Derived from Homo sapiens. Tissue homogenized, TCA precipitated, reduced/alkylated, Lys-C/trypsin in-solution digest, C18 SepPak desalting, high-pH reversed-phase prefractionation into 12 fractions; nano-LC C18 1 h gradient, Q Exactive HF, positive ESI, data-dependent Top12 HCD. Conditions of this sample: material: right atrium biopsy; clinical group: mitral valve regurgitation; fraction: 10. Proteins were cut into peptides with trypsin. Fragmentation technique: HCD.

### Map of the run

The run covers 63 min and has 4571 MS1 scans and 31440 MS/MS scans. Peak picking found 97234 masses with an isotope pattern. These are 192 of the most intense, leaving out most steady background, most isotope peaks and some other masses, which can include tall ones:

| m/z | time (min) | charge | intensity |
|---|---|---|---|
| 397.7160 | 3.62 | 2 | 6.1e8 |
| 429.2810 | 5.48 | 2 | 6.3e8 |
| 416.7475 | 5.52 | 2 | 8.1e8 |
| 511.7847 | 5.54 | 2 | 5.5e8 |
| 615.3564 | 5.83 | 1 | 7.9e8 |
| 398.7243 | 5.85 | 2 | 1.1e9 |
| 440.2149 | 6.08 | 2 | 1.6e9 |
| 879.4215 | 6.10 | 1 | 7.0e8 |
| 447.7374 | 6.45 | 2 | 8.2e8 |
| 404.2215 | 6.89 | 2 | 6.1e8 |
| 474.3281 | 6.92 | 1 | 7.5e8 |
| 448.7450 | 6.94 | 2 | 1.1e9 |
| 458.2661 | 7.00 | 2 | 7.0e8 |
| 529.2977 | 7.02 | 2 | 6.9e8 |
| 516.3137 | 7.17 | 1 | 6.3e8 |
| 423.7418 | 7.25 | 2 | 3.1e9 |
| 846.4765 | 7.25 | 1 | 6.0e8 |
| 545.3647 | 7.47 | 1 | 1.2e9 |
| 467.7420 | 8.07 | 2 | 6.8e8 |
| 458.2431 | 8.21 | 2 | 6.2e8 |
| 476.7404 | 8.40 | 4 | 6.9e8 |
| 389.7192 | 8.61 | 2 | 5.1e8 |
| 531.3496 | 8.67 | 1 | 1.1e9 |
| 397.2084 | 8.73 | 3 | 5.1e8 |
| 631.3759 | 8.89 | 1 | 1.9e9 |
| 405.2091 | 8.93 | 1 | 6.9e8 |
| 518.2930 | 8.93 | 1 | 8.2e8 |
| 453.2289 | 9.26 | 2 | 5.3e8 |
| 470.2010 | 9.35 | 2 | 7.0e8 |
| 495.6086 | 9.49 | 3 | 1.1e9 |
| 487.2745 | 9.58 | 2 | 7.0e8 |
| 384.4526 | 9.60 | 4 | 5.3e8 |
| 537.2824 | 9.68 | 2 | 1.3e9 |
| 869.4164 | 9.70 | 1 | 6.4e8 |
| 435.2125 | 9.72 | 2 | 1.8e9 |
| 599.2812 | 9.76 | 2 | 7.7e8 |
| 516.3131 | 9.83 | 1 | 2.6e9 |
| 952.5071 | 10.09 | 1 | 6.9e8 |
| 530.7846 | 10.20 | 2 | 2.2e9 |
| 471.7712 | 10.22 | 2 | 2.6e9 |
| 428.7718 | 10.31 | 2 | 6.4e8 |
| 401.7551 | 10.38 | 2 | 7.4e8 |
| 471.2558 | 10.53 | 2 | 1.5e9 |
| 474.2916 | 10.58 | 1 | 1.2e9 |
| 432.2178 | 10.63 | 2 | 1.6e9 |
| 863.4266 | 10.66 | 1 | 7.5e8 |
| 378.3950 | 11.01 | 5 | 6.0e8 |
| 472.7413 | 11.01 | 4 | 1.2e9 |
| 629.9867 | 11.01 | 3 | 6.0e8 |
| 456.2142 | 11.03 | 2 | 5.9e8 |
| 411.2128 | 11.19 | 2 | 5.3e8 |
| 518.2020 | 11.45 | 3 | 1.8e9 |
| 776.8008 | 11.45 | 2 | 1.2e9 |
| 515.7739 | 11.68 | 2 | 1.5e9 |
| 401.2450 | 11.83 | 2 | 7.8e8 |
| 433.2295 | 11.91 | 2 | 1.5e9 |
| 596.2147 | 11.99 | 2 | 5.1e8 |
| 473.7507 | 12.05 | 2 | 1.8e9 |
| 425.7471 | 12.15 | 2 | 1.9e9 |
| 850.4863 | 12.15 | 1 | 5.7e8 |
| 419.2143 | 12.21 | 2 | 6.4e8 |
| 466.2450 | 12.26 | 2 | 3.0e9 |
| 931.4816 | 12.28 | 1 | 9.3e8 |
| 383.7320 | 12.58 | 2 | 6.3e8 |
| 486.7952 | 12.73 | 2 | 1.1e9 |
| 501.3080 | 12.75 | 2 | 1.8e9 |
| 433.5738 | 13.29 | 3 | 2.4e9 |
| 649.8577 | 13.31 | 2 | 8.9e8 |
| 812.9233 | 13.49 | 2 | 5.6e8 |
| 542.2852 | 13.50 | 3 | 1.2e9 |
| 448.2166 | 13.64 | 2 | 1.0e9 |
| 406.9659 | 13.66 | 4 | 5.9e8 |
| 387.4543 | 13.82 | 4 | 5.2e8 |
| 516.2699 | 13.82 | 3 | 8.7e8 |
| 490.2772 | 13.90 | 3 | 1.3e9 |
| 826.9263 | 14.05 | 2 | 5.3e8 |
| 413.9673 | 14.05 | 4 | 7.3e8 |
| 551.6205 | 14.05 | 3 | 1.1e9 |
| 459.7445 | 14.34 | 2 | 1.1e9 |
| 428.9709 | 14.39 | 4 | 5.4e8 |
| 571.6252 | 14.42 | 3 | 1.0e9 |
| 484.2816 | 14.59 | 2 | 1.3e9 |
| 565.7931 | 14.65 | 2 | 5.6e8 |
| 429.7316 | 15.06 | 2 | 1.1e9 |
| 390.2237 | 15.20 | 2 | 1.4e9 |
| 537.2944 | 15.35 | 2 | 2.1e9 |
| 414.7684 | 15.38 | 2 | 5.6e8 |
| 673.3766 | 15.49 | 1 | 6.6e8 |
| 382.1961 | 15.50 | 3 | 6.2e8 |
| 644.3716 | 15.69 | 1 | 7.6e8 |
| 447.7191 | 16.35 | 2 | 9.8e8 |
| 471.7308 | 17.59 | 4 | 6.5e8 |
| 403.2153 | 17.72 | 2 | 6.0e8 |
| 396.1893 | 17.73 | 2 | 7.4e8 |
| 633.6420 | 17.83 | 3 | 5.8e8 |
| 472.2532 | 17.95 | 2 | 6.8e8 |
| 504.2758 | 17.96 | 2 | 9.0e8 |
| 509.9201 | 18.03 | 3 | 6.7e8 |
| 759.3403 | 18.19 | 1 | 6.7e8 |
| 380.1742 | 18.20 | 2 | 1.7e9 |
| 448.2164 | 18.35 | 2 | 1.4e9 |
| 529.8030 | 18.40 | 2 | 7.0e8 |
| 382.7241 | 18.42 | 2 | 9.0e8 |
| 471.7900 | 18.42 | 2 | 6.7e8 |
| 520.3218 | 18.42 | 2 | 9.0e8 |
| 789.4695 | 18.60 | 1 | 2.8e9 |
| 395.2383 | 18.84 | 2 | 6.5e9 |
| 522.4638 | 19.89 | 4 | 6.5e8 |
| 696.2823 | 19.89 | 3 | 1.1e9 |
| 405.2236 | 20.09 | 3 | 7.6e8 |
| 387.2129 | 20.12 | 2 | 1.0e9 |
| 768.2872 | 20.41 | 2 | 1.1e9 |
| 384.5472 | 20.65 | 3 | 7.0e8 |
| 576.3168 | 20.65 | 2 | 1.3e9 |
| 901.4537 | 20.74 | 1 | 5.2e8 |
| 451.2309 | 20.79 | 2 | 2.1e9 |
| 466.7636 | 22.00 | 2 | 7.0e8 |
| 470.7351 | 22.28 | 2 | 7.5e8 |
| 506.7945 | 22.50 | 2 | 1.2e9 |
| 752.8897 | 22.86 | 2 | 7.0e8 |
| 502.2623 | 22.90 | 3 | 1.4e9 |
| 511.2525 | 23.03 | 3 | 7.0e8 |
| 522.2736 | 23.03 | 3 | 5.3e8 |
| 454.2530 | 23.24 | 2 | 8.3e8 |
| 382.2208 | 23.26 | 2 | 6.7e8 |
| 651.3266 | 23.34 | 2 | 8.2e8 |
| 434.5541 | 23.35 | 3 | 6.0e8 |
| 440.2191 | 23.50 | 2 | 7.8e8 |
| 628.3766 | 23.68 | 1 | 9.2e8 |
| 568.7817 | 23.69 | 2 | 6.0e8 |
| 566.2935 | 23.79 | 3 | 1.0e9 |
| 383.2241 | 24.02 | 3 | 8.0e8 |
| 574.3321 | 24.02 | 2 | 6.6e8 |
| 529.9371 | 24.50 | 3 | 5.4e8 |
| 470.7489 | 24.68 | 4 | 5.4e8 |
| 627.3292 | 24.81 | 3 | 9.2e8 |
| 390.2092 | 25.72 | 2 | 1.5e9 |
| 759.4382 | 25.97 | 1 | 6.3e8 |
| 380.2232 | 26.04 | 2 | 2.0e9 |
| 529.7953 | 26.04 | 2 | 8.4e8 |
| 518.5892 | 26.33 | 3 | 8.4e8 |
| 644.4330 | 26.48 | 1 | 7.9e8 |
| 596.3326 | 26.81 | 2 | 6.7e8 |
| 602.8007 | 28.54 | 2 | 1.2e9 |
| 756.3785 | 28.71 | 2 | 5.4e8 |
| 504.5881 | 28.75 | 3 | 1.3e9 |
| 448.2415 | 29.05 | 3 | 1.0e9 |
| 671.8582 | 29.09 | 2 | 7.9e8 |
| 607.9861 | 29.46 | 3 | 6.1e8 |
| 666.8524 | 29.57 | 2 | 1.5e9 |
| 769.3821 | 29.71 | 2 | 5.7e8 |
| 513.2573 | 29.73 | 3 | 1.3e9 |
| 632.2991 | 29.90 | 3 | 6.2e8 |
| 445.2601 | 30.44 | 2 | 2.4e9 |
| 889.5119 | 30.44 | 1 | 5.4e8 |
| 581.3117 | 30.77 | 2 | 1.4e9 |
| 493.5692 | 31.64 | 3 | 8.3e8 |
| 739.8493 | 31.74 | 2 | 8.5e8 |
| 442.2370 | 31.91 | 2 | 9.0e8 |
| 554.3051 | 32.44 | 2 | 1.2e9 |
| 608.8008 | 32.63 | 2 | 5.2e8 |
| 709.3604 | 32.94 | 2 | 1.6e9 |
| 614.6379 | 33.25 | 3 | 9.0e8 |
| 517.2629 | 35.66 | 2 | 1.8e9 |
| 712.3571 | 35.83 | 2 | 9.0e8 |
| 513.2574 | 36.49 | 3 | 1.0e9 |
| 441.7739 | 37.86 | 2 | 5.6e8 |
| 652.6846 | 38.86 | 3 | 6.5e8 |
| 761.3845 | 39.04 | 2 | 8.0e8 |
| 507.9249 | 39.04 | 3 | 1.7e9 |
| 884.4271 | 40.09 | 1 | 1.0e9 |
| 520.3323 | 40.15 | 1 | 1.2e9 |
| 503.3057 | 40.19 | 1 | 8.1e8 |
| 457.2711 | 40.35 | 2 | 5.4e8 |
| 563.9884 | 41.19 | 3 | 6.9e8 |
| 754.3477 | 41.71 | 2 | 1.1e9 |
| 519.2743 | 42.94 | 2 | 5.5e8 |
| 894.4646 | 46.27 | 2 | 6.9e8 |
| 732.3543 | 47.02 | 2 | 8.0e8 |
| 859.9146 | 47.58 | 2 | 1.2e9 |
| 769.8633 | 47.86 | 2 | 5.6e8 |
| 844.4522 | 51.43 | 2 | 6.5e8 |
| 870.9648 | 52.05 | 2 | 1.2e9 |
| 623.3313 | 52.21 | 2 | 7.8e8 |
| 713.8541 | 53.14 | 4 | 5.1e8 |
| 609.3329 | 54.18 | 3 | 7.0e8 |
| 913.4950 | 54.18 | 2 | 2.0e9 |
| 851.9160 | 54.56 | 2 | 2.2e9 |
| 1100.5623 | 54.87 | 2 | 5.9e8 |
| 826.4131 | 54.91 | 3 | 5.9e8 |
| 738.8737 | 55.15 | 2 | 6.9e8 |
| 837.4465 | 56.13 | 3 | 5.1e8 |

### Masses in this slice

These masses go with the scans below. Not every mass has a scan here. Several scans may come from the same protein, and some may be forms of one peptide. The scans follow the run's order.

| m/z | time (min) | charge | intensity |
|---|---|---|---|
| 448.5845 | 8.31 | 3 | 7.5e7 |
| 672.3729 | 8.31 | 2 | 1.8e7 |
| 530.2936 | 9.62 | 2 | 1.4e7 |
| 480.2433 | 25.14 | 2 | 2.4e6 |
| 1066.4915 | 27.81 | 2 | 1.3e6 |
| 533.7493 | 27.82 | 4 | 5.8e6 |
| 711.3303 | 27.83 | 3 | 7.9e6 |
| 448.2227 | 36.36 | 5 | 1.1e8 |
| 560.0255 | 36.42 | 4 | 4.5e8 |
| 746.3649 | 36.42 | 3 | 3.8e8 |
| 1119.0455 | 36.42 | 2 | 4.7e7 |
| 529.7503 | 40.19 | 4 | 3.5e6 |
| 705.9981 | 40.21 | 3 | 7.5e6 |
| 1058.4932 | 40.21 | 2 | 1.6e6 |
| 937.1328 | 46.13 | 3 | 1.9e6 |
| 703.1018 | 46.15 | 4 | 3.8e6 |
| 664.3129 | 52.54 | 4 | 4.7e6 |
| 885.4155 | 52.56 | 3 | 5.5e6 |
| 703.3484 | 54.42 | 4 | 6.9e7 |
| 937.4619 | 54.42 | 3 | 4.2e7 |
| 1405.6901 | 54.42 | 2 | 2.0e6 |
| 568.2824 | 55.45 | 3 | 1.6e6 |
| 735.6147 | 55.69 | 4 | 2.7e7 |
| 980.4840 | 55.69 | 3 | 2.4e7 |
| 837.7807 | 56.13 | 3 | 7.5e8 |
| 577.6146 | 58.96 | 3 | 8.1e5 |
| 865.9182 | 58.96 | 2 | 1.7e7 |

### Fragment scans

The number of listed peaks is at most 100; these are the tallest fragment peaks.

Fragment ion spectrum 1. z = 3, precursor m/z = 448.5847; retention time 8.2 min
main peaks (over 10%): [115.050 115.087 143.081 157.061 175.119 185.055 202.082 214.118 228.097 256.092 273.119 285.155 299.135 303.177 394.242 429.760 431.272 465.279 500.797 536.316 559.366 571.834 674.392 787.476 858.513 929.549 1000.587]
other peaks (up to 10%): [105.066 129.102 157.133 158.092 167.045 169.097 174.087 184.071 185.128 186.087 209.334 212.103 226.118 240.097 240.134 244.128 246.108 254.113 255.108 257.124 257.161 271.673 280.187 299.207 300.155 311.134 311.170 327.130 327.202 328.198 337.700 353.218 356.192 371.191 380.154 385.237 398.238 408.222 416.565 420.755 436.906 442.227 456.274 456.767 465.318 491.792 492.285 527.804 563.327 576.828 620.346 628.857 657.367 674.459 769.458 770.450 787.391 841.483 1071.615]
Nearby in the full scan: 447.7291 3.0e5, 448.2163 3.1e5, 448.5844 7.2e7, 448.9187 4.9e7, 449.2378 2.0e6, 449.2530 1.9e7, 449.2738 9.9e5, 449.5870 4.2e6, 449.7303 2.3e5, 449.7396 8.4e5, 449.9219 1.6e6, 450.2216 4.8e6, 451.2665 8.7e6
ID: SNAAAAALDKKQR
Reliability: 0.99
Source protein: Myosin-6 (MYH6, P13533) (or a close relative)
Peak assignments:
* 175.119 = y1
* 303.177 = y2
* 431.272 = y3
* 559.366 = y4
* 280.187 = y4++
* 674.392 = y5
* 337.700 = y5++
* 787.476 = y6
* 394.242 = y6++
* 858.513 = y7
* 429.760 = y7++
* 929.549 = y8
* 465.279 = y8++
* 1000.587 = y9
* 500.797 = y9++
* 1071.615 = y10
* 536.316 = y10++
* 571.834 = y11++
* 628.857 = y12++
* 202.082 = b2
* 273.119 = b3
* 158.092 = y1-NH3
* 271.673 = y4-NH3++
* 657.367 = y5-NH3
* 770.450 = y6-NH3
* 385.237 = y6-H2O++
* 841.483 = y7-NH3
* 420.755 = y7-H2O++
* 456.274 = y8-H2O++
* 456.767 = y8-NH3++
* 491.792 = y9-H2O++
* 492.285 = y9-NH3++
* 527.804 = y10-NH3++
* 563.327 = y11-NH3++
* 620.346 = y12-NH3++
* 184.071 = b2-H2O
* 185.055 = b2-NH3
* 255.108 = b3-H2O
* 256.092 = b3-NH3
* 327.130 = b4-NH3
* 174.087 = a2
* 115.087 = internal AA-CO
* 143.081 = internal AA
* 157.133 = internal AL-CO
* 185.128 = internal AL
* 186.087 = internal NA
* 214.118 = internal AAA
* 244.128 = internal DK
* 257.124 = internal NAA
* 257.161 = internal KQ
* 285.155 = internal AAAA
* 300.155 = internal ALD
* 327.202 = internal AAAL
* 371.191 = internal AALD

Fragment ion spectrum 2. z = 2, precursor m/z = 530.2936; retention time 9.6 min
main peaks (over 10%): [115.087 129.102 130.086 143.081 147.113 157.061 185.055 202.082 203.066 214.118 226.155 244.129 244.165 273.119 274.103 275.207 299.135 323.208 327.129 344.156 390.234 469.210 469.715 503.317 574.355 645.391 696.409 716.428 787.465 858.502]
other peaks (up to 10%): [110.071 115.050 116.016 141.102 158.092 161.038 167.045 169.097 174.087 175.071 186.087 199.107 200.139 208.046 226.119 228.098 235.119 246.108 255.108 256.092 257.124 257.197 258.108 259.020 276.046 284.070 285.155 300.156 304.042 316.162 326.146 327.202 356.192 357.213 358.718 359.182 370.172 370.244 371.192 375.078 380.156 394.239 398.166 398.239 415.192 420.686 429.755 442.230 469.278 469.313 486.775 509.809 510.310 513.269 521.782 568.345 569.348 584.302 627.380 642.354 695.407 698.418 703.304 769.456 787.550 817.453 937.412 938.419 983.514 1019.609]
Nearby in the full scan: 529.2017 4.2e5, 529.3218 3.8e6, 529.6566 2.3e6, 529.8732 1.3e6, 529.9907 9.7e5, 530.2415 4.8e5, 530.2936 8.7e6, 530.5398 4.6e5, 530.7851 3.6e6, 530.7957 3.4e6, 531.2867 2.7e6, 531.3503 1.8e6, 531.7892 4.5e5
Compared with scan 1, this peptide measures about 284.16 Da lighter. Shared peaks include that scan's b2 and b3. Moved by the same mass: that scan's y3 to 147.113 (y1 here), y4 to 275.207 (y2 here), y5 to 390.234 (y3 here), y6 to 503.317 (y4 here), y7 to 574.355 (y5 here).
ID: SNAAAAALDKK
Reliability: 0.99
Source protein: Myosin-6 (MYH6, P13533) (or a close relative)
Peak assignments:
* 147.113 = y1
* 275.207 = y2
* 390.234 = y3
* 503.317 = y4
* 574.355 = y5
* 645.391 = y6
* 716.428 = y7
* 358.718 = y7++
* 787.465 = y8
* 394.239 = y8++
* 858.502 = y9
* 429.755 = y9++
* 486.775 = y10++
* 202.082 = b2
* 273.119 = b3
* 344.156 = b4
* 415.192 = b5
* 129.102 = y1-H2O
* 130.086 = y1-NH3
* 257.197 = y2-H2O
* 627.380 = y6-H2O
* 698.418 = y7-H2O
* 769.456 = y8-H2O
* 185.055 = b2-NH3
* 255.108 = b3-H2O
* 256.092 = b3-NH3
* 326.146 = b4-H2O
* 327.129 = b4-NH3
* 398.166 = b5-NH3
* 174.087 = a2
* 316.162 = a4
* 521.782 = precursor-NH3++
* 115.087 = internal AA-CO
* 143.081 = internal AA
* 158.092 = internal NA-CO
* 186.087 = internal NA
* 214.118 = internal AAA
* 244.129 = internal DK
* 257.124 = internal NAA
* 285.155 = internal AAAA
* 300.156 = internal ALD
* 327.202 = internal AAAL
* 357.213 = internal LDK
* 371.192 = internal AALD

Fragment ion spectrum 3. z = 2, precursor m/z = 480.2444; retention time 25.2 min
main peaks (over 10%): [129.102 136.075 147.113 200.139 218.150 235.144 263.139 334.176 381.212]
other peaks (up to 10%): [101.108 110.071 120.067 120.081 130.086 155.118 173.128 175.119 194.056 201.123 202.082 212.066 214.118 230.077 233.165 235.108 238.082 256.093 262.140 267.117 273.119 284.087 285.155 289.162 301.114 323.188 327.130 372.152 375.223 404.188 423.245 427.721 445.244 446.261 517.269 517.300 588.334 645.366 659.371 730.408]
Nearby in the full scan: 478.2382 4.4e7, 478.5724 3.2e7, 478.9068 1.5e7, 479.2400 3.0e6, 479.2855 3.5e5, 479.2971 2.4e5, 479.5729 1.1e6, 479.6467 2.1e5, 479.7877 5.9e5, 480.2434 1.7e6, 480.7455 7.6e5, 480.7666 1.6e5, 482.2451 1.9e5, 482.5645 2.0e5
ID: [Formyl]-SNAAAAALDK
Reliability: 0.90
Source protein: Myosin-6 (MYH6, P13533) (or a close relative)
Peak assignments:
* 147.113 = y1
* 262.140 = y2
* 375.223 = y3
* 446.261 = y4
* 517.300 = y5
* 588.334 = y6
* 659.371 = y7
* 730.408 = y8
* 230.077 = b2
* 301.114 = b3
* 372.152 = b4
* 129.102 = y1-H2O
* 130.086 = y1-NH3
* 212.066 = b2-H2O
* 284.087 = b3-NH3
* 202.082 = a2
* 273.119 = a3
* 214.118 = internal AAA
* 285.155 = internal AAAA
* 101.108 = immonium K

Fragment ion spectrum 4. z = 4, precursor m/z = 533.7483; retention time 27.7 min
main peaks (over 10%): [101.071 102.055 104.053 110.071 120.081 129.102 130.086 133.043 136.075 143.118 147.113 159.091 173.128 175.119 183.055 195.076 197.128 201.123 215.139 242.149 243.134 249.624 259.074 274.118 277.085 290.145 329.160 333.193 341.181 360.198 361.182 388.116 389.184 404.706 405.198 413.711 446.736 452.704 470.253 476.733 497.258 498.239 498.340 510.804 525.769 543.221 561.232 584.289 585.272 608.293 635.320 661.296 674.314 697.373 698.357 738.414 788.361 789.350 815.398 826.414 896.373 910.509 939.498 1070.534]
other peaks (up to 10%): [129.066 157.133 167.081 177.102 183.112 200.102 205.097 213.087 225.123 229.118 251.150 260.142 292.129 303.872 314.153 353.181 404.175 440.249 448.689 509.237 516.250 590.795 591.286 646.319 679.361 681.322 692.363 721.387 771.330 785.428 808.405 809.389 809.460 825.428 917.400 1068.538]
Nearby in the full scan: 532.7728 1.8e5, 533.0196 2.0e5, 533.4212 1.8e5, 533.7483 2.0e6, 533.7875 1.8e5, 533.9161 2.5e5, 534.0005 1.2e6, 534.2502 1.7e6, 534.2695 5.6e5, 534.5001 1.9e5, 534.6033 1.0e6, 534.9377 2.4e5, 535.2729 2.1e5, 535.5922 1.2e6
ID: KMEGDLNEM[Oxidation]EIQLSHAN[Deamidated]R
Reliability: 0.99
Source protein: Myosin-6 (MYH6, P13533) (or a close relative)
Peak assignments:
* 175.119 = y1
* 290.145 = y2
* 361.182 = y3
* 498.239 = y4
* 249.624 = y4++
* 585.272 = y5
* 698.357 = y6
* 826.414 = y7
* 413.711 = y7++
* 939.498 = y8
* 470.253 = y8++
* 1068.538 = y9
* 608.293 = y10++
* 260.142 = b2
* 389.184 = b3
* 561.232 = b5
* 674.314 = b6
* 788.361 = b7
* 917.400 = b8
* 808.405 = y7-H2O
* 809.389 = y7-NH3
* 404.706 = y7-H2O++
* 405.198 = y7-NH3++
* 525.769 = y9-H2O++
* 543.221 = b5-H2O
* 771.330 = b7-NH3
* 646.319 = a6
* 101.071 = immonium Q
* 102.055 = immonium E
* 104.053 = immonium M
* 110.071 = immonium H

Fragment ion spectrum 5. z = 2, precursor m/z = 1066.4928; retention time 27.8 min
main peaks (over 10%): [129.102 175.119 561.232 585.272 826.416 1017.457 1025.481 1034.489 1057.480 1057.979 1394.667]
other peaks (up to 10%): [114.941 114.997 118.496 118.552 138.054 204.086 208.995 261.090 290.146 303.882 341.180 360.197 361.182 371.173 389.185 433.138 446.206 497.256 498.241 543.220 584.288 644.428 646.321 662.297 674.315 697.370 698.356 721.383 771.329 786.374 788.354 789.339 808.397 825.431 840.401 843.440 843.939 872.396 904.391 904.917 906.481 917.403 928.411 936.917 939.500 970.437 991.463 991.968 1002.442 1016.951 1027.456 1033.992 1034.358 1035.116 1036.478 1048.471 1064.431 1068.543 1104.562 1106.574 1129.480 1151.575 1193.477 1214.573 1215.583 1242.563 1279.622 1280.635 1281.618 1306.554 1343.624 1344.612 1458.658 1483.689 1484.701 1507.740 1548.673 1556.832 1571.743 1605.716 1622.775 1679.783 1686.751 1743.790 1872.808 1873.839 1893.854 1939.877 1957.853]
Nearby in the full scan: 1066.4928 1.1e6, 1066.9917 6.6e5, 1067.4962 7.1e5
Same neutral mass as scan 4, in a different charge state and at about the same time. The peaks in common include scan 4's y2, y3, y4, y5, y6, y7, y8 and y9.
ID: KMEGDLNEM[Oxidation]EIQLSHAN[Deamidated]R
Reliability: 0.98
Source protein: Myosin-6 (MYH6, P13533) (or a close relative)
Peak assignments:
* 175.119 = y1
* 290.146 = y2
* 361.182 = y3
* 498.241 = y4
* 585.272 = y5
* 698.356 = y6
* 826.416 = y7
* 939.500 = y8
* 1068.543 = y9
* 1215.583 = y10
* 1344.612 = y11
* 1458.658 = y12
* 1571.743 = y13
* 786.374 = y13++
* 1686.751 = y14
* 1743.790 = y15
* 872.396 = y15++
* 936.917 = y16++
* 1002.442 = y17++
* 389.185 = b3
* 446.206 = b4
* 561.232 = b5
* 674.315 = b6
* 788.354 = b7
* 917.403 = b8
* 1064.431 = b9
* 1193.477 = b10
* 1306.554 = b11
* 1957.853 = b17
* 808.397 = y7-H2O
* 1151.575 = y10-CH4SO
* 1394.667 = y12-CH4SO
* 1507.740 = y13-CH4SO
* 1622.775 = y14-CH4SO
* 1679.783 = y15-CH4SO
* 840.401 = y15-CH4SO++
* 904.917 = y16-CH4SO++
* 928.411 = y16-NH3++
* 1939.877 = y17-CH4SO
* 371.173 = b3-H2O
* 543.220 = b5-H2O
* 771.329 = b7-NH3
* 1129.480 = b10-CH4SO
* 1242.563 = b11-CH4SO
* 1893.854 = b17-CH4SO
* 970.437 = b17-H2O++
* 646.321 = a6
* 1034.489 = precursor-CH4SO++
* 1057.480 = precursor-H2O++
* 1057.979 = precursor-NH3++
* 261.090 = internal ME
* 433.138 = internal MEGD

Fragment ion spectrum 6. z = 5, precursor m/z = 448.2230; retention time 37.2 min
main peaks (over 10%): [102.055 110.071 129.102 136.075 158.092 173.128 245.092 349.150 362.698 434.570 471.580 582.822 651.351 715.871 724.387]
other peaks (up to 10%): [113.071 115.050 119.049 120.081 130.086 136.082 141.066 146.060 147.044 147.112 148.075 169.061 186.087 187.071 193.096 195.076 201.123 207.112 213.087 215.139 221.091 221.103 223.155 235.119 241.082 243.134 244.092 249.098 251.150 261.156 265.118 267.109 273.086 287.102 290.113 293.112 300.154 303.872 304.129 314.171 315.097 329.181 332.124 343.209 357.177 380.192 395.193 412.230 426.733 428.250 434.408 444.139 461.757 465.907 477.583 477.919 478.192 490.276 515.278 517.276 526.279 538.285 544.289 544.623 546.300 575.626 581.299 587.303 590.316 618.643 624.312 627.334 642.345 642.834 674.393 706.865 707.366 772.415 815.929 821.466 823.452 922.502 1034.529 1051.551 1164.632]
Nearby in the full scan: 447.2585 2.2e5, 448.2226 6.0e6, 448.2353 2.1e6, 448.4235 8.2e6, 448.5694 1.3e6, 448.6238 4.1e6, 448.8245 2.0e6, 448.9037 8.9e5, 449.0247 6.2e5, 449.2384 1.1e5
ID: NAYEESLEHLETFKRENK
Reliability: 0.99
Source protein: Myosin-6 (MYH6, P13533) (or a close relative)
Peak assignments:
* 147.112 = y1
* 261.156 = y2
* 546.300 = y4
* 674.393 = y5
* 821.466 = y6
* 922.502 = y7
* 461.757 = y7++
* 1051.551 = y8
* 526.279 = y8++
* 1164.632 = y9
* 582.822 = y9++
* 651.351 = y10++
* 434.570 = y10+++
* 715.871 = y11++
* 477.583 = y11+++
* 772.415 = y12++
* 515.278 = y12+++
* 815.929 = y13++
* 544.289 = y13+++
* 587.303 = y14+++
* 186.087 = b2
* 349.150 = b3
* 478.192 = b4
* 129.102 = y1-H2O
* 130.086 = y1-NH3
* 1034.529 = y8-NH3
* 517.276 = y8-H2O++
* 642.345 = y10-H2O++
* 642.834 = y10-NH3++
* 706.865 = y11-H2O++
* 169.061 = b2-NH3
* 332.124 = b3-NH3
* 158.092 = a2
* 173.128 = internal SL-CO
* 201.123 = internal SL
* 215.139 = internal LE-CO
* 223.155 = internal HL-CO
* 243.134 = internal LE
* 244.092 = internal EN
* 249.098 = internal EH-H2O
* 251.150 = internal HL
* 265.118 = internal YE-CO
* 267.109 = internal EH
* 293.112 = internal YE
* 380.192 = internal LEH
* 102.055 = immonium E
* 110.071 = immonium H
* 120.081 = immonium F
* 136.075 = immonium Y
* 477.919 = y11+++ isotope
* 544.623 = y13+++ isotope

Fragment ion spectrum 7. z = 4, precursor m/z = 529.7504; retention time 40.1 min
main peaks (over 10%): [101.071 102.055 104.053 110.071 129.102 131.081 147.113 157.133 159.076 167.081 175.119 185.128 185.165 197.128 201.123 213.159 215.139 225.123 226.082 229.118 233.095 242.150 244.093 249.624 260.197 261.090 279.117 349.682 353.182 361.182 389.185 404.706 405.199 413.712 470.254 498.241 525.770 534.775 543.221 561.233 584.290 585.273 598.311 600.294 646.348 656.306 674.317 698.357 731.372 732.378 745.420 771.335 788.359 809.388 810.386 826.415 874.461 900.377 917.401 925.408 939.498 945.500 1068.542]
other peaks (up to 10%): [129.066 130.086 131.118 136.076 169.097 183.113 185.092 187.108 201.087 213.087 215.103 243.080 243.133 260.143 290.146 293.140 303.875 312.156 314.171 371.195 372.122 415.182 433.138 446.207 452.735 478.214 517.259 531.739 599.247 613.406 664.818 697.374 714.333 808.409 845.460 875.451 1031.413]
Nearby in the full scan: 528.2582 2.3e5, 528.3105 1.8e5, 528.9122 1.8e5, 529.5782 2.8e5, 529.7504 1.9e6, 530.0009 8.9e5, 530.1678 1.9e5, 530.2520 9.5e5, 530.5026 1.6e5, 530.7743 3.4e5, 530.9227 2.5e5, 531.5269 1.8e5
Compared with scan 4, the neutral mass is about 15.99 Da lighter. Shared peaks include scan 4's y4++, y5, y6, y7, y7++, y8, y8++ and y9. Shifted by that mass, divided by the ion's charge: scan 4's y10++ to 600.294.
ID: KMEGDLNEMEIQLSHAN[Deamidated]R
Reliability: 0.99
Source protein: Myosin-6 (MYH6, P13533) (or a close relative)
Peak assignments:
* 175.119 = y1
* 290.146 = y2
* 361.182 = y3
* 498.241 = y4
* 249.624 = y4++
* 585.273 = y5
* 293.140 = y5++
* 698.357 = y6
* 349.682 = y6++
* 826.415 = y7
* 413.712 = y7++
* 939.498 = y8
* 470.254 = y8++
* 1068.542 = y9
* 534.775 = y9++
* 600.294 = y10++
* 664.818 = y11++
* 260.143 = b2
* 389.185 = b3
* 446.207 = b4
* 561.233 = b5
* 674.317 = b6
* 788.359 = b7
* 917.401 = b8
* 808.409 = y7-H2O
* 809.388 = y7-NH3
* 404.706 = y7-H2O++
* 405.199 = y7-NH3++
* 525.770 = y9-H2O++
* 543.221 = b5-H2O
* 656.306 = b6-H2O
* 771.335 = b7-NH3
* 900.377 = b8-NH3
* 1031.413 = b9-NH3
* 183.113 = internal LS-H2O
* 201.123 = internal LS
* 215.139 = internal EI-CO
* 225.123 = internal EI-H2O
* 226.082 = internal NE-H2O
* 229.118 = internal DL
* 233.095 = internal ME-CO
* 242.150 = internal IQ
* 243.080 = internal ME-H2O
* 243.133 = internal EI
* 244.093 = internal NE
* 261.090 = internal ME
* 415.182 = internal EGDL
* 433.138 = internal MEGD
* 101.071 = immonium Q
* 102.055 = immonium E
* 104.053 = immonium M
* 110.071 = immonium H

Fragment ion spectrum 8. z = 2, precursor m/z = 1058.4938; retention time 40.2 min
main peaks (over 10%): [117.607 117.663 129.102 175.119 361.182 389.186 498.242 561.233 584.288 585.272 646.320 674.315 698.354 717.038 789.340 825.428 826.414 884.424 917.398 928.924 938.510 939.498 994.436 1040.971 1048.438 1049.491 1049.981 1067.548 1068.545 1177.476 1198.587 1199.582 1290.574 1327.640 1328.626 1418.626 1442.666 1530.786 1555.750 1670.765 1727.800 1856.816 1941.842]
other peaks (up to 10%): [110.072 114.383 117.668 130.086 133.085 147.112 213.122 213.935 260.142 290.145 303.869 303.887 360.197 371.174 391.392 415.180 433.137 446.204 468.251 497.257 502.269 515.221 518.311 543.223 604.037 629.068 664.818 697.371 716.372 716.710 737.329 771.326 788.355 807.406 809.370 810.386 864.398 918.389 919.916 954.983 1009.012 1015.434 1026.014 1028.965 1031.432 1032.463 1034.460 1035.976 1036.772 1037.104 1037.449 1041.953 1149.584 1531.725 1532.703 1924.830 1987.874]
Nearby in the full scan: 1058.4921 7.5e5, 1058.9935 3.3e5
The same neutral mass as scan 7, at another charge and at about the same time. Recurring here: scan 7's y3, y4, y5, y6, y7, y8, y9 and y11++.
ID: KMEGDLNEMEIQLSHAN[Deamidated]R
Reliability: 0.99
Source protein: Myosin-6 (MYH6, P13533) (or a close relative)
Peak assignments:
* 175.119 = y1
* 290.145 = y2
* 361.182 = y3
* 498.242 = y4
* 585.272 = y5
* 698.354 = y6
* 826.414 = y7
* 939.498 = y8
* 1068.545 = y9
* 1199.582 = y10
* 1328.626 = y11
* 664.818 = y11++
* 1442.666 = y12
* 1555.750 = y13
* 1670.765 = y14
* 1727.800 = y15
* 864.398 = y15++
* 1856.816 = y16
* 928.924 = y16++
* 1987.874 = y17
* 994.436 = y17++
* 260.142 = b2
* 389.186 = b3
* 446.204 = b4
* 561.233 = b5
* 674.315 = b6
* 788.355 = b7
* 917.398 = b8
* 1048.438 = b9
* 1177.476 = b10
* 1290.574 = b11
* 1418.626 = b12
* 1531.725 = b13
* 1941.842 = b17
* 919.916 = y16-H2O++
* 371.174 = b3-H2O
* 543.223 = b5-H2O
* 771.326 = b7-NH3
* 1031.432 = b9-NH3
* 1924.830 = b17-NH3
* 646.320 = a6
* 1049.491 = precursor-H2O++
* 1049.981 = precursor-NH3++
* 415.180 = internal EGDL
* 433.137 = internal MEGD
* 110.072 = immonium H

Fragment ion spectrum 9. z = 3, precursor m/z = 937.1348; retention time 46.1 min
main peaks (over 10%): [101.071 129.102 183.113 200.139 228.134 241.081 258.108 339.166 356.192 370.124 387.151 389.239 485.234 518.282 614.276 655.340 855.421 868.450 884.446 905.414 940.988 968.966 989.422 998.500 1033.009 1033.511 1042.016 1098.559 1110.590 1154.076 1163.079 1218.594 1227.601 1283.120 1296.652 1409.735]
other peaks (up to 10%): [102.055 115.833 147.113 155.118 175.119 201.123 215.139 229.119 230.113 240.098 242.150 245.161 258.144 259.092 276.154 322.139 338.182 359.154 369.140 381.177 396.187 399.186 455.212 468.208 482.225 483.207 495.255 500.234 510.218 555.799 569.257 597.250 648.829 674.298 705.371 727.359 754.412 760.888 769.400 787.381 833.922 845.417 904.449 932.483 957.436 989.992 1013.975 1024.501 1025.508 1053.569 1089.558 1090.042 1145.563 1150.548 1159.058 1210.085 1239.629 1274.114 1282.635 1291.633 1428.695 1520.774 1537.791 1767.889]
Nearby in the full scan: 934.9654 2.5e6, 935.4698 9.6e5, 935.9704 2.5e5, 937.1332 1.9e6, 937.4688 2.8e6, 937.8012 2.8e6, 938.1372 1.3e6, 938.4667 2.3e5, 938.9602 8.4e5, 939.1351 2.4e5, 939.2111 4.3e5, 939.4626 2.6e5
ID: NLQEEISDLTEQLGEGGKNVHELEK
Reliability: 0.99
Source protein: Myosin-6 (MYH6, P13533)
Peak assignments:
* 147.113 = y1
* 276.154 = y2
* 389.239 = y3
* 518.282 = y4
* 655.340 = y5
* 754.412 = y6
* 868.450 = y7
* 1053.569 = y9
* 1110.590 = y10
* 555.799 = y10++
* 1239.629 = y11
* 1296.652 = y12
* 648.829 = y12++
* 1409.735 = y13
* 705.371 = y13++
* 1537.791 = y14
* 769.400 = y14++
* 833.922 = y15++
* 1767.889 = y16
* 884.446 = y16++
* 940.988 = y17++
* 998.500 = y18++
* 1042.016 = y19++
* 1098.559 = y20++
* 1163.079 = y21++
* 1227.601 = y22++
* 1291.633 = y23++
* 228.134 = b2
* 356.192 = b3
* 485.234 = b4
* 614.276 = b5
* 727.359 = b6
* 129.102 = y1-H2O
* 258.144 = y2-H2O
* 1520.774 = y14-NH3
* 760.888 = y14-NH3++
* 932.483 = y17-NH3++
* 989.992 = y18-NH3++
* 1033.009 = y19-H2O++
* 1033.511 = y19-NH3++
* 1089.558 = y20-H2O++
* 1090.042 = y20-NH3++
* 1154.076 = y21-H2O++
* 1218.594 = y22-H2O++
* 1282.635 = y23-H2O++
* 1283.120 = y23-NH3++
* 338.182 = b3-H2O
* 339.166 = b3-NH3
* 468.208 = b4-NH3
* 597.250 = b5-NH3
* 1024.501 = b9-H2O
* 200.139 = a2
* 183.113 = internal IS-H2O
* 201.123 = internal IS
* 215.139 = internal LT
* 229.119 = internal DL
* 230.113 = internal QE-CO
* 240.098 = internal QE-H2O
* 241.081 = internal EE-H2O
* 242.150 = internal LQ
* 258.108 = internal QE
* 259.092 = internal EE
* 359.154 = internal TEQ
* 369.140 = internal QEE-H2O
* 387.151 = internal QEE
* 500.234 = internal LQEE
* 101.071 = immonium Q
* 102.055 = immonium E
* 1025.508 = b9-H2O isotope

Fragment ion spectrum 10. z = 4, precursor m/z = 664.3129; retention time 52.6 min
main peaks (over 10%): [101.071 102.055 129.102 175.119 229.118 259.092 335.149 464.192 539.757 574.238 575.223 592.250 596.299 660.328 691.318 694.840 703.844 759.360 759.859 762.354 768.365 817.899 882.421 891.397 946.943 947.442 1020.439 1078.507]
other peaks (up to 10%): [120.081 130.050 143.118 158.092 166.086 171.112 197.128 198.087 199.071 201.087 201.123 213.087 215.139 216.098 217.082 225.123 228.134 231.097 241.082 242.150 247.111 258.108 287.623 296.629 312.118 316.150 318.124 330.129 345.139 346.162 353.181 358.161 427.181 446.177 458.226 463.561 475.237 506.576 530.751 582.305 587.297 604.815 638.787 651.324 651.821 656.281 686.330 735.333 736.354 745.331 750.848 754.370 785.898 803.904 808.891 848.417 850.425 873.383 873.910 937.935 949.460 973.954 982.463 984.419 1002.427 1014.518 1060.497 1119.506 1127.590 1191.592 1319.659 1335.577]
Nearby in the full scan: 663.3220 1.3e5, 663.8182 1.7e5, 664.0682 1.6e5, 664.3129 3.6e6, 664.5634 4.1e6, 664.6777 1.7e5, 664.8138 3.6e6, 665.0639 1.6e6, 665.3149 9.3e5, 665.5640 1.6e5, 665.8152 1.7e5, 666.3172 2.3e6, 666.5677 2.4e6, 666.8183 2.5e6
ID: KKM[Oxidation]ESDLTQ[Deamidated]LQSEVEEAVQEC[Carbamidomethyl]R
Reliability: 0.99
Source protein: Myosin-6 (MYH6, P13533)
Peak assignments:
* 175.119 = y1
* 335.149 = y2
* 464.192 = y3
* 592.250 = y4
* 296.629 = y4++
* 691.318 = y5
* 346.162 = y5++
* 762.354 = y6
* 891.397 = y7
* 1020.439 = y8
* 1119.506 = y9
* 1335.577 = y11
* 129.102 = b2++
* 735.333 = b6
* 848.417 = b7
* 949.460 = b8
* 475.237 = b8++
* 1078.507 = b9
* 539.757 = b9++
* 1191.592 = b10
* 596.299 = b10++
* 1319.659 = b11
* 660.328 = b11++
* 703.844 = b12++
* 768.365 = b13++
* 817.899 = b14++
* 882.421 = b15++
* 946.943 = b16++
* 982.463 = b17++
* 158.092 = y1-NH3
* 318.124 = y2-NH3
* 446.177 = y3-H2O
* 574.238 = y4-H2O
* 575.223 = y4-NH3
* 287.623 = y4-H2O++
* 745.331 = y6-NH3
* 873.383 = y7-H2O
* 1002.427 = y8-H2O
* 1060.497 = b9-H2O
* 530.751 = b9-H2O++
* 1127.590 = b10-CH4SO
* 587.297 = b10-H2O++
* 651.324 = b11-H2O++
* 651.821 = b11-NH3++
* 694.840 = b12-H2O++
* 759.360 = b13-H2O++
* 759.859 = b13-NH3++
* 808.891 = b14-H2O++
* 873.910 = b15-NH3++
* 937.935 = b16-H2O++
* 973.954 = b17-NH3++
* 143.118 = internal AV-CO
* 171.112 = internal AV
* 197.128 = internal LT-H2O
* 198.087 = internal QS-H2O
* 199.071 = internal ES-H2O
* 201.087 = internal EA
* 201.123 = internal DL-CO
* 213.087 = internal TQ[Deamidated]-H2O
* 215.139 = internal LT
* 216.098 = internal QS
* 217.082 = internal ES
* 228.134 = internal VQ
* 229.118 = internal DL
* 231.097 = internal TQ[Deamidated]
* 241.082 = internal EE-H2O
* 242.150 = internal LQ
* 258.108 = internal QE
* 259.092 = internal EE
* 312.118 = internal EEA-H2O
* 316.150 = internal SDL
* 330.129 = internal EEA
* 345.139 = internal QSE
* 358.161 = internal EVE
* 458.226 = internal Q[Deamidated]LQS
* 101.071 = immonium Q
* 102.055 = immonium E
* 947.442 = b16++ isotope

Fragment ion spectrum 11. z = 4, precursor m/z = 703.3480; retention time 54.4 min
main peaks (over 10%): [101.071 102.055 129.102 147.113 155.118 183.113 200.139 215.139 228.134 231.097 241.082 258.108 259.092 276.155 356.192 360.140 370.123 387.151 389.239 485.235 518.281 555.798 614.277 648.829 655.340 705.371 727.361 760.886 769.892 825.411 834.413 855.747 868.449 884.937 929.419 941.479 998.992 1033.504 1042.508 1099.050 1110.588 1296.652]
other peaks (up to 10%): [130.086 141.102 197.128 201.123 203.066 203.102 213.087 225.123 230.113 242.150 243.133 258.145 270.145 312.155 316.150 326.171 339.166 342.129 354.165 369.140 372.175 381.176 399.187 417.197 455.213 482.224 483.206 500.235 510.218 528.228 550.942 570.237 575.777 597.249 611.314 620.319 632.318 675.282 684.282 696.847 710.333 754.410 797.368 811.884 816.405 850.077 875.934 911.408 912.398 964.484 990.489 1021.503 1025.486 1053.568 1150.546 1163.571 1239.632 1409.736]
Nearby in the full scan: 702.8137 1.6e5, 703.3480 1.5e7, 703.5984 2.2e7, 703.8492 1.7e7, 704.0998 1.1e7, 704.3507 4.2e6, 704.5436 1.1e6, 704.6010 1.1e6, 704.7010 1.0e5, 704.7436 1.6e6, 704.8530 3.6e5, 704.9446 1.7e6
Relative to scan 9, this peptide measures about 0.98 Da heavier. The peaks in common include that scan's y9, y10, y10++, y11, y12, y12++, y13 and y13++. Moved by the same mass, divided by the ion's charge: scan 9's y14++ to 769.892, y15++ to 834.413, y16++ to 884.937, y17++ to 941.479, y18++ to 998.992.
ID: NLQEEISDLTEQ[Deamidated]LGEGGKNVHELEK
Reliability: 0.99
Source protein: Myosin-6 (MYH6, P13533)
Peak assignments:
* 147.113 = y1
* 276.155 = y2
* 389.239 = y3
* 518.281 = y4
* 655.340 = y5
* 754.410 = y6
* 868.449 = y7
* 1053.568 = y9
* 1110.588 = y10
* 555.798 = y10++
* 1239.632 = y11
* 620.319 = y11++
* 1296.652 = y12
* 648.829 = y12++
* 1409.736 = y13
* 705.371 = y13++
* 769.892 = y14++
* 834.413 = y15++
* 884.937 = y16++
* 941.479 = y17++
* 998.992 = y18++
* 1099.050 = y20++
* 1163.571 = y21++
* 228.134 = b2
* 356.192 = b3
* 485.235 = b4
* 614.277 = b5
* 727.361 = b6
* 929.419 = b8
* 1042.508 = b9
* 129.102 = y1-H2O
* 130.086 = y1-NH3
* 258.145 = y2-H2O
* 611.314 = y11-H2O++
* 760.886 = y14-H2O++
* 825.411 = y15-H2O++
* 875.934 = y16-H2O++
* 990.489 = y18-NH3++
* 1033.504 = y19-H2O++
* 339.166 = b3-NH3
* 597.249 = b5-NH3
* 710.333 = b6-NH3
* 797.368 = b7-NH3
* 911.408 = b8-H2O
* 912.398 = b8-NH3
* 1025.486 = b9-NH3
* 200.139 = a2
* 183.113 = internal IS-H2O
* 197.128 = internal LT-H2O
* 201.123 = internal IS
* 203.066 = internal SD
* 203.102 = internal TE-CO
* 213.087 = internal TE-H2O
* 215.139 = internal LT
* 225.123 = internal EI-H2O
* 230.113 = internal QE-CO
* 231.097 = internal TE
* 241.082 = internal EE-H2O
* 242.150 = internal LQ
* 243.133 = internal EI
* 258.108 = internal QE
* 259.092 = internal EE
* 316.150 = internal ISD
* 342.129 = internal TEQ[Deamidated]-H2O
* 354.165 = internal EEI-H2O
* 360.140 = internal TEQ[Deamidated]
* 369.140 = internal QEE-H2O
* 372.175 = internal EEI
* 387.151 = internal QEE
* 417.197 = internal SDLT
* 500.235 = internal LQEE
* 101.071 = immonium Q
* 102.055 = immonium E

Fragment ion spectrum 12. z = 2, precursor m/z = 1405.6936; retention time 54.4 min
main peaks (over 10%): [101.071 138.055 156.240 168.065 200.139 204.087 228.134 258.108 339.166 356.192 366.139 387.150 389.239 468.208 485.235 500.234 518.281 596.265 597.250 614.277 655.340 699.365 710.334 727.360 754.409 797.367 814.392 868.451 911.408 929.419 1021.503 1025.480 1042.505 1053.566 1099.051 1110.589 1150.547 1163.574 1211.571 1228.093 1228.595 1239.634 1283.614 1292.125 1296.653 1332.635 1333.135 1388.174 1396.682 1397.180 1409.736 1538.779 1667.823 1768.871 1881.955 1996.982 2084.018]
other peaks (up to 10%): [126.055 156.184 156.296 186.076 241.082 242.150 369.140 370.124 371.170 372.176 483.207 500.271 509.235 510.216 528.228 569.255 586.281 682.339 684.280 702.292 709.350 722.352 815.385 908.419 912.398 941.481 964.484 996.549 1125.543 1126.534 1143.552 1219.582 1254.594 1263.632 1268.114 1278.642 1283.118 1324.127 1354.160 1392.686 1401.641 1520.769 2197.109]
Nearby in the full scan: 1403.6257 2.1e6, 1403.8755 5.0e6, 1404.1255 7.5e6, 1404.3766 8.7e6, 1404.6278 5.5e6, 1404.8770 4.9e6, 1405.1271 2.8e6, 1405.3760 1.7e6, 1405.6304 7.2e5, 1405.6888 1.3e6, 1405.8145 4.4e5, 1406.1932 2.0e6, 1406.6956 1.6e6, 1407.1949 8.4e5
The same neutral mass as scan 11, at another charge and at about the same time. Recurring here: that scan's y9, y10, y11, y12, y13, y17++, y20++ and y21++.
ID: NLQEEISDLTEQ[Deamidated]LGEGGKNVHELEK
Reliability: 0.99
Source protein: Myosin-6 (MYH6, P13533)
Peak assignments:
* 389.239 = y3
* 518.281 = y4
* 655.340 = y5
* 754.409 = y6
* 868.451 = y7
* 996.549 = y8
* 1053.566 = y9
* 1110.589 = y10
* 1239.634 = y11
* 1296.653 = y12
* 1409.736 = y13
* 1538.779 = y14
* 1667.823 = y15
* 1768.871 = y16
* 1881.955 = y17
* 941.481 = y17++
* 1996.982 = y18
* 2084.018 = y19
* 2197.109 = y20
* 1099.051 = y20++
* 1163.574 = y21++
* 1228.093 = y22++
* 1292.125 = y23++
* 228.134 = b2
* 356.192 = b3
* 485.235 = b4
* 614.277 = b5
* 727.360 = b6
* 814.392 = b7
* 929.419 = b8
* 1042.505 = b9
* 1143.552 = b10
* 1401.641 = b12
* 1211.571 = b22++
* 1268.114 = b23++
* 1332.635 = b24++
* 500.271 = y4-H2O
* 1278.642 = y12-H2O
* 1520.769 = y14-H2O
* 1219.582 = y22-NH3++
* 1283.118 = y23-H2O++
* 1283.614 = y23-NH3++
* 339.166 = b3-NH3
* 468.208 = b4-NH3
* 596.265 = b5-H2O
* 597.250 = b5-NH3
* 709.350 = b6-H2O
* 710.334 = b6-NH3
* 797.367 = b7-NH3
* 911.408 = b8-H2O
* 912.398 = b8-NH3
* 1025.480 = b9-NH3
* 1125.543 = b10-H2O
* 1126.534 = b10-NH3
* 1254.594 = b11-H2O
* 1324.127 = b24-NH3++
* 200.139 = a2
* 586.281 = a5
* 699.365 = a6
* 1396.682 = precursor-H2O++
* 1397.180 = precursor-NH3++
* 242.150 = internal LQ
* 258.108 = internal QE
* 369.140 = internal QEE-H2O
* 372.176 = internal EEI
* 387.150 = internal QEE
* 500.234 = internal LQEE
* 509.235 = internal HELE
* 101.071 = immonium Q
* 1228.595 = y22++ isotope
* 1333.135 = b24++ isotope

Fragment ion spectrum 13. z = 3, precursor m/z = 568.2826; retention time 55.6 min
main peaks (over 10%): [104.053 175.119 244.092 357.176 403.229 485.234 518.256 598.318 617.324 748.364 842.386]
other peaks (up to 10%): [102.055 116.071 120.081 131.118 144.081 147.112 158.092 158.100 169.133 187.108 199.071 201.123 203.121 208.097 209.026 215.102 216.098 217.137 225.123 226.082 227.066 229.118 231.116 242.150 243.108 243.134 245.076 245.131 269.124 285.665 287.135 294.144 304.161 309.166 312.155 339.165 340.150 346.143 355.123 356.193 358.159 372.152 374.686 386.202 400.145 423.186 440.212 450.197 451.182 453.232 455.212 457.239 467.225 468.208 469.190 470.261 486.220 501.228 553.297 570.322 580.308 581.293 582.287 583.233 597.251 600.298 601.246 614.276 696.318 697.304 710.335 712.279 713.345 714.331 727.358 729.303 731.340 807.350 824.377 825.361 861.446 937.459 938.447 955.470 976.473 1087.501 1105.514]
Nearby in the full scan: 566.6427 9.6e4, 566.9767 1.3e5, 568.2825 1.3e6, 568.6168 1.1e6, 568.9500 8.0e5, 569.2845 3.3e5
ID: LQNEIEDLMVDVER
Reliability: 0.95
Source protein: Myosin-6 (MYH6, P13533) (or a close relative)
Peak assignments:
* 175.119 = y1
* 304.161 = y2
* 403.229 = y3
* 518.256 = y4
* 617.324 = y5
* 309.166 = y5++
* 748.364 = y6
* 374.686 = y6++
* 861.446 = y7
* 976.473 = y8
* 1105.514 = y9
* 731.340 = y12++
* 242.150 = b2
* 356.193 = b3
* 485.234 = b4
* 598.318 = b5
* 727.358 = b6
* 842.386 = b7
* 955.470 = b8
* 158.092 = y1-NH3
* 287.135 = y2-NH3
* 386.202 = y3-NH3
* 501.228 = y4-NH3
* 600.298 = y5-NH3
* 1087.501 = y9-H2O
* 225.123 = b2-NH3
* 339.165 = b3-NH3
* 467.225 = b4-H2O
* 468.208 = b4-NH3
* 580.308 = b5-H2O
* 581.293 = b5-NH3
* 710.335 = b6-NH3
* 824.377 = b7-H2O
* 825.361 = b7-NH3
* 937.459 = b8-H2O
* 938.447 = b8-NH3
* 457.239 = a4
* 570.322 = a5
* 187.108 = internal VD-CO
* 201.123 = internal DL-CO
* 203.121 = internal MV-CO
* 215.102 = internal VD
* 216.098 = internal NE-CO
* 217.137 = internal LM-CO
* 226.082 = internal NE-H2O
* 227.066 = internal ED-H2O
* 229.118 = internal DL
* 231.116 = internal MV
* 243.108 = internal QN
* 243.134 = internal EI
* 244.092 = internal NE
* 245.076 = internal ED
* 245.131 = internal LM
* 340.150 = internal IED-H2O
* 346.143 = internal MVD
* 357.176 = internal NEI
* 358.159 = internal IED
* 372.152 = internal QNE
* 486.220 = internal NEIE
* 102.055 = immonium E
* 104.053 = immonium M

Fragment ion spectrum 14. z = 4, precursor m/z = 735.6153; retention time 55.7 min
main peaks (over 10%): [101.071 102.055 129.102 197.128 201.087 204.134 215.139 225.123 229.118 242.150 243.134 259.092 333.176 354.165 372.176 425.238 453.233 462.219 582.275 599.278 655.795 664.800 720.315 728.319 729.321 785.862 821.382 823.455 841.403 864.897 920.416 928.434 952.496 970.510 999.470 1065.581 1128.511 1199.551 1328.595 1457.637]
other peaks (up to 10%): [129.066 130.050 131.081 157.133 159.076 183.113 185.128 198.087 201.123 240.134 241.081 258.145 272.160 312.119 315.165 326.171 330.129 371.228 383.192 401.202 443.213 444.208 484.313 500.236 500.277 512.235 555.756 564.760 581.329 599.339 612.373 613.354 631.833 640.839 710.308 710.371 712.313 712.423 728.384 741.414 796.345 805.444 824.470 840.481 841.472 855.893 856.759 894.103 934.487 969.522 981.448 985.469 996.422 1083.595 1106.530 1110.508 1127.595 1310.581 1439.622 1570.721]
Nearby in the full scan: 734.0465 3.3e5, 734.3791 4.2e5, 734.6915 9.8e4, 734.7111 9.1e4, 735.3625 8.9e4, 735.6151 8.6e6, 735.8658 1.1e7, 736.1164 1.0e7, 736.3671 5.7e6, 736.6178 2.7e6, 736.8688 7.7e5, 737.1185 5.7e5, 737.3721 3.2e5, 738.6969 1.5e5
ID: Q[Deamidated]LEVEKLELQSALEEAEASLEHEEGK
Reliability: 0.99
Source protein: Myosin-6 (MYH6, P13533)
Peak assignments:
* 204.134 = y2
* 333.176 = y3
* 462.219 = y4
* 599.278 = y5
* 728.319 = y6
* 841.403 = y7
* 928.434 = y8
* 999.470 = y9
* 500.236 = y9++
* 1128.511 = y10
* 564.760 = y10++
* 1199.551 = y11
* 1328.595 = y12
* 664.800 = y12++
* 1457.637 = y13
* 729.321 = y13++
* 1570.721 = y14
* 785.862 = y14++
* 821.382 = y15++
* 864.897 = y16++
* 985.469 = y18++
* 1106.530 = y20++
* 856.759 = y23+++
* 243.134 = b2
* 372.176 = b3
* 728.384 = b6
* 841.472 = b7
* 970.510 = b8
* 1083.595 = b9
* 129.102 = y1-H2O
* 315.165 = y3-H2O
* 444.208 = y4-H2O
* 710.308 = y6-H2O
* 1110.508 = y10-H2O
* 555.756 = y10-H2O++
* 1310.581 = y12-H2O
* 655.795 = y12-H2O++
* 1439.622 = y13-H2O
* 720.315 = y13-H2O++
* 855.893 = y16-H2O++
* 920.416 = y17-NH3++
* 225.123 = b2-H2O
* 354.165 = b3-H2O
* 453.233 = b4-H2O
* 582.275 = b5-H2O
* 710.371 = b6-H2O
* 823.455 = b7-H2O
* 952.496 = b8-H2O
* 1065.581 = b9-H2O
* 640.839 = b11-H2O++
* 102.055 = a1
* 215.139 = a2
* 131.081 = internal SA-CO
* 157.133 = internal AL-CO
* 159.076 = internal SA
* 183.113 = internal SL-H2O
* 185.128 = internal AL
* 201.087 = internal EA
* 201.123 = internal SL
* 229.118 = internal EV
* 240.134 = internal EK-H2O
* 241.081 = internal EE-H2O
* 242.150 = internal LQ
* 258.145 = internal EK
* 259.092 = internal EE
* 272.160 = internal SAL
* 312.119 = internal EEA-H2O
* 330.129 = internal EEA
* 371.228 = internal EKL
* 401.202 = internal SALE
* 443.213 = internal ALEE
* 484.313 = internal KLEL
* 101.071 = immonium Q

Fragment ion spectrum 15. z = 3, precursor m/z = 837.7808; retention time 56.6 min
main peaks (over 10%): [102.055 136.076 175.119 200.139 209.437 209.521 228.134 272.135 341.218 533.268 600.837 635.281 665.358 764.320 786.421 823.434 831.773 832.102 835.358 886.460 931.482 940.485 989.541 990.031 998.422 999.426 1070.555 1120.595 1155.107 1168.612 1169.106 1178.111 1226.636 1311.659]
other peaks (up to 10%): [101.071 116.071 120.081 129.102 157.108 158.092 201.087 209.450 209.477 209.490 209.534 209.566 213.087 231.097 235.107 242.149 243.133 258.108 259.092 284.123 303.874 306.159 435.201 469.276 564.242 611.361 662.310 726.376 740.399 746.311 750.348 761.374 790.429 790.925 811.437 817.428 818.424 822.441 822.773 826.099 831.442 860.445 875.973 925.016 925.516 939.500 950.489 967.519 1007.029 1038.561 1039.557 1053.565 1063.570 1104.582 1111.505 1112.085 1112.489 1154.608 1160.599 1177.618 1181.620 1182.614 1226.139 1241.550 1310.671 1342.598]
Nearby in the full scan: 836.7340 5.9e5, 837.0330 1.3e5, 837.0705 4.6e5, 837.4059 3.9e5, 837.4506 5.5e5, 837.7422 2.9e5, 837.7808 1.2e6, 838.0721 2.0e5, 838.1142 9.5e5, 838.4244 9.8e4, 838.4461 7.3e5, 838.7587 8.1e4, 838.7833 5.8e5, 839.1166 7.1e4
ID: RN[Deamidated]NLLQAELEELRAVVEQTER
Reliability: 0.95
Source protein: Myosin-6 (MYH6, P13533) (or a close relative)
Peak assignments:
* 175.119 = y1
* 533.268 = y4
* 662.310 = y5
* 761.374 = y6
* 860.445 = y7
* 931.482 = y8
* 600.837 = y10++
* 665.358 = y11++
* 786.421 = y13++
* 886.460 = y15++
* 950.489 = y16++
* 1007.029 = y17++
* 1063.570 = y18++
* 1120.595 = y19++
* 1178.111 = y20++
* 272.135 = b2
* 740.399 = b6
* 811.437 = b7
* 940.485 = b8
* 1053.565 = b9
* 1182.614 = b10
* 1311.659 = b11
* 790.925 = b13++
* 875.973 = b15++
* 925.516 = b16++
* 990.031 = b17++
* 1104.582 = b19++
* 1169.106 = b20++
* 157.108 = y1-H2O
* 158.092 = y1-NH3
* 1070.555 = y9-NH3
* 1112.085 = y19-NH3++
* 817.428 = b14-H2O++
* 1160.599 = b20-NH3++
* 1154.608 = a10
* 831.773 = precursor-H2O+++
* 832.102 = precursor-NH3+++
* 200.139 = internal NL-CO
* 201.087 = internal AE
* 213.087 = internal TE-H2O
* 228.134 = internal NL
* 231.097 = internal TE
* 242.149 = internal LQ
* 243.133 = internal EL
* 258.108 = internal EQ
* 259.092 = internal EE
* 341.218 = internal NLL
* 469.276 = internal NLLQ
* 101.071 = immonium Q
* 102.055 = immonium E

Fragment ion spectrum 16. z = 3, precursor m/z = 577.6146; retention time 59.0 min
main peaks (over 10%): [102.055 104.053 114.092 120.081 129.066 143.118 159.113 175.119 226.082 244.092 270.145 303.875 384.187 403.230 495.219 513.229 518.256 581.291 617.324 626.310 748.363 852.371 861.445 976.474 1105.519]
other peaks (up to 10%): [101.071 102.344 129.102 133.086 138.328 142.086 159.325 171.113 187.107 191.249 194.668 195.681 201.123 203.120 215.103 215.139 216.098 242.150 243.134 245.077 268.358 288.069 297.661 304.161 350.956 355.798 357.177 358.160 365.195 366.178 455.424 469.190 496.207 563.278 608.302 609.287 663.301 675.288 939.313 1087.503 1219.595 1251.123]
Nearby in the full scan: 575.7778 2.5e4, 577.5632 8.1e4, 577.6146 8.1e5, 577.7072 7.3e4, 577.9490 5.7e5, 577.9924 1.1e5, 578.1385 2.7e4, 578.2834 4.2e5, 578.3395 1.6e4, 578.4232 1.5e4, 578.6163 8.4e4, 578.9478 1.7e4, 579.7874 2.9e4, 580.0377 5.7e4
Compared with scan 13, the neutral mass is about 28.00 Da heavier. Recurring here: that scan's y2, y3, y4, y5, y6, y7, y8 and y9. Shifted by that mass: scan 13's b2 to 270.145, b3 to 384.187, b4 to 513.229, b5 to 626.310.
ID: [Formyl]-LQNEIEDLMVDVER
Reliability: 0.85
Source protein: Myosin-6 (MYH6, P13533) (or a close relative)
Peak assignments:
* 175.119 = y1
* 304.161 = y2
* 403.230 = y3
* 518.256 = y4
* 617.324 = y5
* 748.363 = y6
* 861.445 = y7
* 976.474 = y8
* 1105.519 = y9
* 142.086 = b1
* 270.145 = b2
* 384.187 = b3
* 513.229 = b4
* 626.310 = b5
* 1087.503 = y9-H2O
* 366.178 = b3-H2O
* 495.219 = b4-H2O
* 496.207 = b4-NH3
* 608.302 = b5-H2O
* 609.287 = b5-NH3
* 852.371 = b7-H2O
* 114.092 = a1
* 242.150 = a2
* 187.107 = internal VD-CO
* 215.103 = internal VD
* 215.139 = internal EI-CO
* 216.098 = internal NE-CO
* 226.082 = internal NE-H2O
* 243.134 = internal EI
* 244.092 = internal NE
* 245.077 = internal ED
* 357.177 = internal NEI
* 358.160 = internal IED
* 101.071 = immonium Q
* 102.055 = immonium E
* 104.053 = immonium M

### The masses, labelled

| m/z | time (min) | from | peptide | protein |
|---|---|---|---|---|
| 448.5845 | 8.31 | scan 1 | SNAAAAALDKKQR | MYH6 (or a close relative) |
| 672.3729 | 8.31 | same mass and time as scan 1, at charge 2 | SNAAAAALDKKQR | MYH6 (or a close relative) |
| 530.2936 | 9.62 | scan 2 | SNAAAAALDKK | MYH6 (or a close relative) |
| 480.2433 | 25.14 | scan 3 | [Formyl]-SNAAAAALDK | MYH6 (or a close relative) |
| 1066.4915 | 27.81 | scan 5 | KMEGDLNEM[Oxidation]EIQLSHAN[Deamidated]R | MYH6 (or a close relative) |
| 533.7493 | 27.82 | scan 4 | KMEGDLNEM[Oxidation]EIQLSHAN[Deamidated]R | MYH6 (or a close relative) |
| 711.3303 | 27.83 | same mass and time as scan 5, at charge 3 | KMEGDLNEM[Oxidation]EIQLSHAN[Deamidated]R | MYH6 (or a close relative) |
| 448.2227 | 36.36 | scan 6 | NAYEESLEHLETFKRENK | MYH6 (or a close relative) |
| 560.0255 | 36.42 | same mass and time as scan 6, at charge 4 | NAYEESLEHLETFKRENK | MYH6 (or a close relative) |
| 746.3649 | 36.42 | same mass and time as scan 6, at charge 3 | NAYEESLEHLETFKRENK | MYH6 (or a close relative) |
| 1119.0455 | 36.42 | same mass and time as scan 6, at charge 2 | NAYEESLEHLETFKRENK | MYH6 (or a close relative) |
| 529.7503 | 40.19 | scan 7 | KMEGDLNEMEIQLSHAN[Deamidated]R | MYH6 (or a close relative) |
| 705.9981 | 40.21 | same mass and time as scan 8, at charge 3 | KMEGDLNEMEIQLSHAN[Deamidated]R | MYH6 (or a close relative) |
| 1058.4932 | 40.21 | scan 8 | KMEGDLNEMEIQLSHAN[Deamidated]R | MYH6 (or a close relative) |
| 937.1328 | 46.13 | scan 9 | NLQEEISDLTEQLGEGGKNVHELEK | MYH6 |
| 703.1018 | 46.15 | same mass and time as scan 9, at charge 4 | NLQEEISDLTEQLGEGGKNVHELEK | MYH6 |
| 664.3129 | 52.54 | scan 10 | KKM[Oxidation]ESDLTQ[Deamidated]LQSEVEEAVQEC[Carbamidomethyl]R | MYH6 |
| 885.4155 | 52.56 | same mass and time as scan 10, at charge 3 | KKM[Oxidation]ESDLTQ[Deamidated]LQSEVEEAVQEC[Carbamidomethyl]R | MYH6 |
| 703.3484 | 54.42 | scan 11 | NLQEEISDLTEQ[Deamidated]LGEGGKNVHELEK | MYH6 |
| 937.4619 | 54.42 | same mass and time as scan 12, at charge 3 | NLQEEISDLTEQ[Deamidated]LGEGGKNVHELEK | MYH6 |
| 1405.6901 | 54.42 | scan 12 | NLQEEISDLTEQ[Deamidated]LGEGGKNVHELEK | MYH6 |
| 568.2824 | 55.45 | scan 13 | LQNEIEDLMVDVER | MYH6 (or a close relative) |
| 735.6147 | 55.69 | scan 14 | Q[Deamidated]LEVEKLELQSALEEAEASLEHEEGK | MYH6 |
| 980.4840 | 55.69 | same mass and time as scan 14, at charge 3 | Q[Deamidated]LEVEKLELQSALEEAEASLEHEEGK | MYH6 |
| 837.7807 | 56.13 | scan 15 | RN[Deamidated]NLLQAELEELRAVVEQTER | MYH6 (or a close relative) |
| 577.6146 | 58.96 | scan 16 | [Formyl]-LQNEIEDLMVDVER | MYH6 (or a close relative) |
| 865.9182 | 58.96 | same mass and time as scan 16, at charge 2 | [Formyl]-LQNEIEDLMVDVER | MYH6 (or a close relative) |

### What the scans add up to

- Scans 1, 2, 3, 4, 5, 6, 7, 8, 9, 10, 11, 12, 13, 14, 15 and 16: 10 peptides of Myosin-6 (MYH6, P13533). These scans cover residues 1423-1449, 1488-1530, 1534-1559, 1619-1636, 1679-1699 and 1730-1751 of its 1939 residues. 7 of the peptides could also come from a close relative.